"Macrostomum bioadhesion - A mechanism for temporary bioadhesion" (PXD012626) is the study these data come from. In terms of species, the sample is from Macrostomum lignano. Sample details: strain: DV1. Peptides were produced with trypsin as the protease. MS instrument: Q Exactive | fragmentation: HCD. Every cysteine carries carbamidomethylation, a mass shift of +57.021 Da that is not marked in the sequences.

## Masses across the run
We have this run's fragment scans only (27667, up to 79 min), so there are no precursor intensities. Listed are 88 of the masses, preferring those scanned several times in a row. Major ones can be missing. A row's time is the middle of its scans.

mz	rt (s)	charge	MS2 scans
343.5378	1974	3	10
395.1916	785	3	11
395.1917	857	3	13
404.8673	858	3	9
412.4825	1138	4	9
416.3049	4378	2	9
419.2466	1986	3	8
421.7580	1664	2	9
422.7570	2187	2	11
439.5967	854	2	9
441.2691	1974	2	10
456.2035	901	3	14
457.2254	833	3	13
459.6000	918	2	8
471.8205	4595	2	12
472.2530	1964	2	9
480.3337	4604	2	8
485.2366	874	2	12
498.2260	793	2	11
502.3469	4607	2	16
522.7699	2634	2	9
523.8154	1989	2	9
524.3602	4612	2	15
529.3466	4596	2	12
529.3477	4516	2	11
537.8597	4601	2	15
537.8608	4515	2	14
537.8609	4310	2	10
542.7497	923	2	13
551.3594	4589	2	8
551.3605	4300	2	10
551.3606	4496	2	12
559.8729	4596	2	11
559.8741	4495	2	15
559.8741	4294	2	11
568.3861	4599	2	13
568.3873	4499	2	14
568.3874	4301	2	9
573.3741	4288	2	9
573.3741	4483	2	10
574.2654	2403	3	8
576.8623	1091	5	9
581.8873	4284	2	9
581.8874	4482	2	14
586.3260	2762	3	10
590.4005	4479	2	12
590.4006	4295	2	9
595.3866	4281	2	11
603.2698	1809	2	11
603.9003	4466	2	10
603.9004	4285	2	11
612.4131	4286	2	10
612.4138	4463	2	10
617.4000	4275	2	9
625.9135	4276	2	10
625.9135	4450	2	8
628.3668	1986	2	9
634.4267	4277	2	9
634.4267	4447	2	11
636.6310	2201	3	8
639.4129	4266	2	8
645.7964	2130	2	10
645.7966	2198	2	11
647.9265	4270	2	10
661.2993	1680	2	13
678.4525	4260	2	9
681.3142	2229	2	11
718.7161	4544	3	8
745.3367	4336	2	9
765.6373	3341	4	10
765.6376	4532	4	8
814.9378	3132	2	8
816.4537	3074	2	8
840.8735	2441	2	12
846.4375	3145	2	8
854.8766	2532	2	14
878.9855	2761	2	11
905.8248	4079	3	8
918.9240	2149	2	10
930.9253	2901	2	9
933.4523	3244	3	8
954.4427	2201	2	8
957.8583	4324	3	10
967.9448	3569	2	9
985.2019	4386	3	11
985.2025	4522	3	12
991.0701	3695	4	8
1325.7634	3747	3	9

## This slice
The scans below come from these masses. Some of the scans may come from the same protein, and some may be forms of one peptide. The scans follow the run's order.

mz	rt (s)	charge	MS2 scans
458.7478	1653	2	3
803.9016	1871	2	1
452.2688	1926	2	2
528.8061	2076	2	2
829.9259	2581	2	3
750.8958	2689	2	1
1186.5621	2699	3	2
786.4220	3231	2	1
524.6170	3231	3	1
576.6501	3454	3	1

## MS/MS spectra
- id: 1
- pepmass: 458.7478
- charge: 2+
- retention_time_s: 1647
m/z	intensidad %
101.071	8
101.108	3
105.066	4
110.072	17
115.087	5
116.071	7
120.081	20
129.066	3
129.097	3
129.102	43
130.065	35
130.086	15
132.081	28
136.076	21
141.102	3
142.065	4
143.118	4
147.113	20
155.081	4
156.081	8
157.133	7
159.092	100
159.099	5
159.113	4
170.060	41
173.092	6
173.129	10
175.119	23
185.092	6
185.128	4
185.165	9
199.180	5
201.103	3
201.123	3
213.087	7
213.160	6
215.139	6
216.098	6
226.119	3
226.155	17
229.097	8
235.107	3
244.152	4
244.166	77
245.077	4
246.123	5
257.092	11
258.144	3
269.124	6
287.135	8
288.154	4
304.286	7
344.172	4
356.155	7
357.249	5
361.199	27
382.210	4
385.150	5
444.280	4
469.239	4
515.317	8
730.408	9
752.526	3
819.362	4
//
Putative peptide: WSQASLPK
Confidence: 99%
What each peak is:
159.092	imm W
244.166	y_2
129.102	y_1-H2O
147.113	y_1
226.155	y_2-H2O
130.086	y_1-NH3
730.408	y_7
101.071	imm Q
287.135	int(SQA)
515.317	y_5
269.124	int(SQA-H2O)
357.249	y_3
246.123	a_2
385.150	b_3-NH3
444.280	y_4
101.108	imm K

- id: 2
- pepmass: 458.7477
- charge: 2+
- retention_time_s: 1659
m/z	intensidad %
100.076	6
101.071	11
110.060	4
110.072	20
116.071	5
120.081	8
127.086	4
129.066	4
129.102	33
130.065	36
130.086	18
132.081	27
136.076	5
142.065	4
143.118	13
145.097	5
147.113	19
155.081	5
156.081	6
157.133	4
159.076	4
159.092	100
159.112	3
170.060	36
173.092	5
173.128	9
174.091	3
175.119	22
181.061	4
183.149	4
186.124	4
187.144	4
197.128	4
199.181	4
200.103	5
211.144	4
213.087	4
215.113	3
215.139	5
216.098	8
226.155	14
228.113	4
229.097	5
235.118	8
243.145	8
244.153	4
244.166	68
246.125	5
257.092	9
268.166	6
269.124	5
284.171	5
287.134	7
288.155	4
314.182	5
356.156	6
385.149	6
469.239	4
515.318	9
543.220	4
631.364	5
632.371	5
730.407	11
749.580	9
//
The same precursor as scan 1 and at about the same time. Shared peaks include that scan's y_1, y_2, y_5 and y_7.
Putative peptide: WSQASLPK
Confidence: 98%
What each peak is:
159.092	imm W
244.166	y_2
129.102	y_1-H2O
147.113	y_1
130.086	y_1-NH3
226.155	y_2-H2O
730.407	y_7
101.071	imm Q
515.318	y_5
287.134	int(SQA)
385.149	b_3-NH3
246.125	a_2
269.124	int(SQA-H2O)
543.220	b_5-NH3

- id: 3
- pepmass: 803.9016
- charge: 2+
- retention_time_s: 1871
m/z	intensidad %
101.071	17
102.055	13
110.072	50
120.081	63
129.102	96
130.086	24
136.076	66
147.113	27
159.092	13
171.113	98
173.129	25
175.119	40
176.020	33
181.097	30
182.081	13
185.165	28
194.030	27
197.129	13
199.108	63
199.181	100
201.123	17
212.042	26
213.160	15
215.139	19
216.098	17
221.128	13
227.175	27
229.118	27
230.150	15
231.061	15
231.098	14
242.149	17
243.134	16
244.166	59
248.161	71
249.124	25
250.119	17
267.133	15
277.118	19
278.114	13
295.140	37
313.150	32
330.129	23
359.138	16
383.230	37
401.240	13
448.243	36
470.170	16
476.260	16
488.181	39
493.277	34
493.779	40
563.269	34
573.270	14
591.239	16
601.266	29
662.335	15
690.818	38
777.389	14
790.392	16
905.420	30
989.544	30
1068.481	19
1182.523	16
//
Putative peptide: ILPTNYDQVDAETK
Confidence: 70%
Alternative assignments: LLPTNYDQVDAETK 30%
The I/L forms fit the peaks equally well.
What each peak is, taking the likeliest candidate:
199.181	a_2
129.102	y_1-H2O
248.161	y_2
136.076	imm Y
690.818	y_12 2+
295.140	int(PTN-H2O)
448.243	y_4
563.269	y_5
313.150	int(PTN)
905.420	y_8
147.113	y_1
227.175	b_2
130.086	y_1-NH3
1068.481	y_9
101.071	imm Q
790.392	y_7
1182.523	y_10
591.239	int(PTNYD)
662.335	y_6
230.150	y_2-H2O
102.055	imm E

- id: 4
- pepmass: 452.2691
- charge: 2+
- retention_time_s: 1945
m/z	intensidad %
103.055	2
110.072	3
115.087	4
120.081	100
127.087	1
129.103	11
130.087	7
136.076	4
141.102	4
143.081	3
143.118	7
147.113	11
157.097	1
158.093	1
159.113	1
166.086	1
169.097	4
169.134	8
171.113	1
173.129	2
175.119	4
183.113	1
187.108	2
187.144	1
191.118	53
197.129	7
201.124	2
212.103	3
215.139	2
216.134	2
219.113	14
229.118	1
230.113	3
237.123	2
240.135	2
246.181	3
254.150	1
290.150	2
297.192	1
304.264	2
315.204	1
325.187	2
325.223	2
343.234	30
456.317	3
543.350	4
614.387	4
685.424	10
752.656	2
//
Putative peptide: AFAASLPVK
Confidence: 99%
What each peak is:
120.081	imm F
191.118	a_2
343.234	y_3
219.113	b_2
147.113	y_1
129.103	y_1-H2O
685.424	y_7
169.134	int(PV-CO)
197.129	int(PV)
130.087	y_1-NH3
614.387	y_6
115.087	int(AA-CO)
543.350	y_5
230.113	int(AAS)
212.103	int(AAS-H2O)
143.081	int(AA)
456.317	y_4
246.181	y_2
290.150	b_3
325.223	y_3-H2O
173.129	int(SL-CO)
201.124	int(SL)
183.113	int(SL-H2O)

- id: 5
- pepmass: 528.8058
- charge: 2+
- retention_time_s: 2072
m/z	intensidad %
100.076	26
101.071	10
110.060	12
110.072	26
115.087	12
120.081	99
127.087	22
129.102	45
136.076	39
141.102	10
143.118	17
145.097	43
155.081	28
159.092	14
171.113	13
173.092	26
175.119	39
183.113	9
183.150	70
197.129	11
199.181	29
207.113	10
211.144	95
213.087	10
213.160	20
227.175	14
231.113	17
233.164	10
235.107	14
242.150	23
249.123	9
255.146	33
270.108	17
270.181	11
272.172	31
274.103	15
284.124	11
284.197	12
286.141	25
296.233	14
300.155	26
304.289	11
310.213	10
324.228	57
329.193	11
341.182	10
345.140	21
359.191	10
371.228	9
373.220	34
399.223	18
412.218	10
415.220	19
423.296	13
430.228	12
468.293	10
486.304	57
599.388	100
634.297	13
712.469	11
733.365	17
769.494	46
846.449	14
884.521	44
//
Putative peptide: ATDGLLLTPR
Confidence: 99%
What each peak is:
599.388	y_5
486.304	y_4
769.494	y_7
884.521	y_8
145.097	a_2
175.119	y_1
373.220	y_3
255.146	y_2-NH3
272.172	y_2
155.081	b_2-H2O
173.092	b_2
286.141	int(DGL)
345.140	b_4
399.223	int(DGLL)
270.108	b_3-H2O
274.103	int(TDG)
284.197	int(GLL)
712.469	y_6
468.293	y_4-H2O

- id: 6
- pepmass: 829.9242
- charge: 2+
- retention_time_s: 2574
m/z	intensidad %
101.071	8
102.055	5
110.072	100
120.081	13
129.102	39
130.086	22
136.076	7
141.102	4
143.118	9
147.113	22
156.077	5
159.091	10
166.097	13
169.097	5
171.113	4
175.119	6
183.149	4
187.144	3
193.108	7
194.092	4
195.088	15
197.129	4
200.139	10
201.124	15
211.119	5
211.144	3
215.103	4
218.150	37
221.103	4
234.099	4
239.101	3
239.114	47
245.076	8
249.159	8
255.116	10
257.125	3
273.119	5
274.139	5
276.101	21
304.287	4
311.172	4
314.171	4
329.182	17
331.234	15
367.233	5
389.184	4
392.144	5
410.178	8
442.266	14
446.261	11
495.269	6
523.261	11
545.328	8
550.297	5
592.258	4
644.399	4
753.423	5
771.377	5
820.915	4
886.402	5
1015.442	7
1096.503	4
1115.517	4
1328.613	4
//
Putative peptide: HTGNITFDEVVDIAK
Confidence: 99%
What each peak is:
110.072	imm H
239.114	b_2
129.102	y_1-H2O
218.150	y_2
147.113	y_1
130.086	y_1-NH3
329.182	int(NIT)
201.124	y_2-NH3
331.234	y_3
120.081	imm F
523.261	b_5
446.261	y_4
200.139	y_2-H2O
245.076	int(DE)
545.328	y_5
410.178	b_4
1015.442	b_9
495.269	a_5
102.055	imm E
211.119	a_2
392.144	int(FDE)
771.377	b_7
886.402	b_8
273.119	int(TGN)
215.103	int(VD)
314.171	int(VVD)
1096.503	b_10-H2O
820.915	precursor-H2O 2+
221.103	b_2-H2O
311.172	int(NIT-H2O)
644.399	y_6
1328.613	b_12

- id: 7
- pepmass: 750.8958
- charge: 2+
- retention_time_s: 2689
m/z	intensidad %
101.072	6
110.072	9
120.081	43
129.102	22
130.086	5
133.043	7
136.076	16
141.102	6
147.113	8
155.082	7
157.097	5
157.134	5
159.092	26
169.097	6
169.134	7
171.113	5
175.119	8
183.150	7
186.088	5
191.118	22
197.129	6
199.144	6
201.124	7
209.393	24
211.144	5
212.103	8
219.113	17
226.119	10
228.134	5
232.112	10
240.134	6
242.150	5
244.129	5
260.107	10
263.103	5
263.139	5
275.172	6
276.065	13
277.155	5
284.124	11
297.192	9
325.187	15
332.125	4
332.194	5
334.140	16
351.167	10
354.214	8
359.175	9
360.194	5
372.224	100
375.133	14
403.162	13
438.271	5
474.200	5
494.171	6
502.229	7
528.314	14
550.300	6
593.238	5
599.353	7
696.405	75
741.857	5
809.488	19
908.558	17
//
Putative peptide: AFDCVVLPGGLPGAK
Confidence: 99%
What each peak is:
372.224	y_4
696.405	y_8
120.081	imm F
129.102	y_1-H2O
191.118	a_2
809.488	y_9
219.113	b_2
908.558	y_10
334.140	b_3
325.187	int(LPGG)
375.133	int(DCV)
276.065	int(DC)
226.119	int(PGA)
260.107	int(CV)
232.112	int(CV-CO)
359.175	int(CVV)
212.103	int(PGG)
354.214	y_4-H2O
147.113	y_1
155.082	int(PG)
183.150	int(LP-CO)
201.124	y_2-NH3
133.043	imm C(cam)
599.353	y_7
275.172	y_3
199.144	int(VV)
494.171	b_4
474.200	int(DCVV)
211.144	int(LP)
593.238	b_5
263.103	int(FD)
171.113	int(GL)
130.086	y_1-NH3
228.134	int(GGL)

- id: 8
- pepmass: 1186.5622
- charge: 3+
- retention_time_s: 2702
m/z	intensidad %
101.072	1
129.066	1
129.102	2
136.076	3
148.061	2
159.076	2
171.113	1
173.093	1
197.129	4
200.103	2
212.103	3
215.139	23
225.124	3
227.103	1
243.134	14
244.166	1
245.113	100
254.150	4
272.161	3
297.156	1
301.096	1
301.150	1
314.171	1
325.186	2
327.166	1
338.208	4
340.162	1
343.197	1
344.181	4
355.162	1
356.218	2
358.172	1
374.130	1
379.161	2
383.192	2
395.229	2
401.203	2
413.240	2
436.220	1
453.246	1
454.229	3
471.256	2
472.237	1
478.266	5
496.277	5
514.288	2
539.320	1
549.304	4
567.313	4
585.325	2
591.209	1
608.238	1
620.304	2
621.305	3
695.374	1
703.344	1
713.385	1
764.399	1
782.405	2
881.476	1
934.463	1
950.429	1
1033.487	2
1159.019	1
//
Putative peptide: EILGTAQSVGCTVDGSNPHDIIDKVNDGSYAVPE
Confidence: 90%
What each peak is:
245.113	y_2
215.139	a_2
243.134	b_2
496.277	b_5-H2O
254.150	int(LGT-H2O)
567.313	b_6-H2O
338.208	b_3-H2O
197.129	int(VP)
344.181	y_3
136.076	imm Y
225.124	b_2-H2O
272.161	int(LGT)
212.103	int(NP)
200.103	int(AQ)
148.061	y_1
159.076	int(GT)
395.229	b_4-H2O
514.288	b_5
782.405	b_8-H2O
379.161	int(GSYA)
356.218	b_3
413.240	b_4
585.325	b_6
227.103	y_2-H2O
171.113	int(LG)
343.197	int(DKV)
713.385	b_7
695.374	b_7-H2O
301.150	int(TAQ)
358.172	int(GTAQ)
101.072	imm Q
173.093	int(TA)
374.130	int(DGSN)
881.476	b_9-H2O

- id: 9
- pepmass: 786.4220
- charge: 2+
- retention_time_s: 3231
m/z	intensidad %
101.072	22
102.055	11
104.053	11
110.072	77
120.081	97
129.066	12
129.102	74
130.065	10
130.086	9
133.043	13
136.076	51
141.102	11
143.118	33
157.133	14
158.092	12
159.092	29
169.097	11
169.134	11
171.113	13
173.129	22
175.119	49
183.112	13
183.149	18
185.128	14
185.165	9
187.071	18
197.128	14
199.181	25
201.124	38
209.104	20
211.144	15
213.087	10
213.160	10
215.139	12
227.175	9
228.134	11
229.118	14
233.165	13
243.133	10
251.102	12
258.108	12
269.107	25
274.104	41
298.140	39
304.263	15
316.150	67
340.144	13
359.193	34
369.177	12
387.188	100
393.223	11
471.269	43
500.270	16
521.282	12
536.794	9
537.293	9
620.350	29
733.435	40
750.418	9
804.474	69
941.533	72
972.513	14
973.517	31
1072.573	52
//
Putative peptide: LSDAIMHAIVQFAR
Confidence: 99%
What each peak is:
387.188	b_4
120.081	imm F
110.072	imm H
941.533	y_8
804.474	y_7
316.150	b_3
1072.573	y_9
175.119	y_1
471.269	y_8 2+
274.104	int(SDA)
733.435	y_6
298.140	b_3-H2O
201.124	b_2
359.193	a_4
620.350	y_5
269.107	int(MH)
101.072	imm Q
173.129	a_2
209.104	int(HA)
187.071	int(DA)
500.270	b_5
157.133	int(AI-CO)
185.128	int(AI)
340.144	int(MHA)
183.112	b_2-H2O
158.092	y_1-NH3
521.282	y_4
369.177	b_4-H2O
228.134	int(VQ)
104.053	imm M
393.223	y_3
213.160	int(IV)
537.293	y_9 2+ iso1
536.794	y_9 2+
185.165	int(IV-CO)

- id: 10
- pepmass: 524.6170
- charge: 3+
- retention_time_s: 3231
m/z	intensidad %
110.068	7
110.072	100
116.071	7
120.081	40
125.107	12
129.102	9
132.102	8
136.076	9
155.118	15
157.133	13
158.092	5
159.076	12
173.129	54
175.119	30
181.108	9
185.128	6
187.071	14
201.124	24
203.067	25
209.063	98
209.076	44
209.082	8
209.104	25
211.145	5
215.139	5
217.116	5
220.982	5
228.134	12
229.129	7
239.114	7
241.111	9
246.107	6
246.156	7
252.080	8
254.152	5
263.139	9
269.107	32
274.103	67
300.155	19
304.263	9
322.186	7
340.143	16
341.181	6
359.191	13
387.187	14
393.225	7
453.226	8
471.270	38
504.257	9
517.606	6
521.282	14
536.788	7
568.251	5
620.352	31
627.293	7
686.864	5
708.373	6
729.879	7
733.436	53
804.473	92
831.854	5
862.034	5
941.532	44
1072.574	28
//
Same neutral mass as scan 9, at another charge and at about the same time. Shared peaks include scan 9's y_4, y_5, y_6, y_7, y_8, y_8 2+, y_9 and y_9 2+.
Putative peptide: LSDAIMHAIVQFAR
Confidence: 99%
What each peak is:
110.072	imm H
804.473	y_7
274.103	int(SDA)
173.129	a_2
733.436	y_6
941.532	y_8
120.081	imm F
471.270	y_8 2+
269.107	int(MH)
620.352	y_5
175.119	y_1
1072.574	y_9
209.104	int(HA)
203.067	int(SD)
201.124	b_2
300.155	int(DAI)
340.143	int(MHA)
187.071	int(DA)
387.187	b_4
521.282	y_4
359.191	a_4
157.133	int(AI-CO)
228.134	int(VQ)
159.076	int(DA-CO)
181.108	int(HA-CO)
504.257	y_4-NH3
241.111	int(MH-CO)
453.226	int(AIMH)
229.129	y_2-NH3
322.186	int(HAI)
246.156	y_2
729.879	y_13 2+
393.225	y_3
536.788	y_9 2+
185.128	int(AI)
158.092	y_1-NH3

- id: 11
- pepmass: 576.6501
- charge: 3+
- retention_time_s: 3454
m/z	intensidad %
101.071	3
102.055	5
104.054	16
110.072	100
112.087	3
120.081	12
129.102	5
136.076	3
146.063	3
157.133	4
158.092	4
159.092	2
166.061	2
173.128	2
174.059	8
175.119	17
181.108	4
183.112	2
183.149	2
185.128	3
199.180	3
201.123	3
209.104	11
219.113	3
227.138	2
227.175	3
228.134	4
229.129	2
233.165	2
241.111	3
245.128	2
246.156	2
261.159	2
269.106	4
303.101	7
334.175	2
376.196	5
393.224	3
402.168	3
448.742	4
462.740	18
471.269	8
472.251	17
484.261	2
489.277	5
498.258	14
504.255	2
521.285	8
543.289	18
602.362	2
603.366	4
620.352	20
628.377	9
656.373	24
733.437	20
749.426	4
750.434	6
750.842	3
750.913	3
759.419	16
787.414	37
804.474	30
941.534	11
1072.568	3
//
Relative to scan 9, this peptide measures about 156.10 Da heavier. Recurring here: scan 9's y_3, y_4, y_5, y_6, y_7, y_8, y_8 2+ and y_9. Shifted by that mass: scan 9's b_3 to 472.251 (b_4 here), b_4 to 543.289 (b_5 here), b_5 to 656.373 (b_6 here).
Putative peptide: RLSDAIMHAIVQFAR
Confidence: 99%
What each peak is:
110.072	imm H
787.414	b_7
804.474	y_7
656.373	b_6
733.437	y_6
620.352	y_5
462.740	b_8 2+
543.289	b_5
175.119	y_1
472.251	b_4
104.054	imm M
759.419	a_7
498.258	b_9 2+
120.081	imm F
209.104	int(HA)
941.534	y_8
628.377	a_6
471.269	y_8 2+
521.285	y_4
376.196	y_3-NH3
157.133	int(AI-CO)
269.106	int(MH)
158.092	y_1-NH3
181.108	int(HA-CO)
228.134	int(VQ)
185.128	int(AI)
219.113	int(FA)
1072.568	y_9
201.123	int(LS)
241.111	int(MH-CO)
112.087	imm R-NH3
393.224	y_3
101.071	imm Q
246.156	y_2
504.255	y_4-NH3
173.128	int(LS-CO)
183.112	int(LS-H2O)
229.129	y_2-NH3

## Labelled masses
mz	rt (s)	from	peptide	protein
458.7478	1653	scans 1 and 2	WSQASLPK	a variant or close relative of Carboxylesterase type B domain-containing protein (A0A267G2Z9)
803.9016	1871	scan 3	ILPTNYDQVDAETK (I or L uncertain)	Large ribosomal subunit protein uL11 (A0A1I8JS00)
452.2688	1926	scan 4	AFAASLPVK	DJ-1/PfpI domain-containing protein (A0A267GK32)
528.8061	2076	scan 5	ATDGLLLTPR	a variant or close relative of Carboxylesterase type B domain-containing protein (A0A267G2Z9)
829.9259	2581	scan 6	HTGNITFDEVVDIAK	Large ribosomal subunit protein uL11 (A0A1I8JS00)
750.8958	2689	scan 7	AFDCVVLPGGLPGAK	DJ-1/PfpI domain-containing protein (A0A267GK32)
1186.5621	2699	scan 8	EILGTAQSVGCTVDGSNPHDIIDKVNDGSYAVPE	Large ribosomal subunit protein uL11 (A0A1I8JS00)
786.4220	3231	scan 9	LSDAIMHAIVQFAR	a variant or close relative of Carboxylesterase type B domain-containing protein (A0A267G2Z9)
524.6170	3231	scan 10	LSDAIMHAIVQFAR	a variant or close relative of Carboxylesterase type B domain-containing protein (A0A267G2Z9)
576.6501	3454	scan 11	RLSDAIMHAIVQFAR	a variant or close relative of Carboxylesterase type B domain-containing protein (A0A267G2Z9)

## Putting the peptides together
- Scans 1, 2, 5, 9, 10 and 11: 4 peptides of Carboxylesterase type B domain-containing protein (BOX15_Mlig018316g3, A0A267G2Z9) or of its close relatives.
- Scans 3, 6 and 8: 3 peptides of Large ribosomal subunit protein uL11 (A0A1I8JS00). These scans cover residues 105-118, 266-280 and 297-330 of its 330 residues.
- Scans 4 and 7: 2 peptides of DJ-1/PfpI domain-containing protein (BOX15_Mlig011575g1, A0A267GK32). These scans cover residues 112-135 of its 234 residues.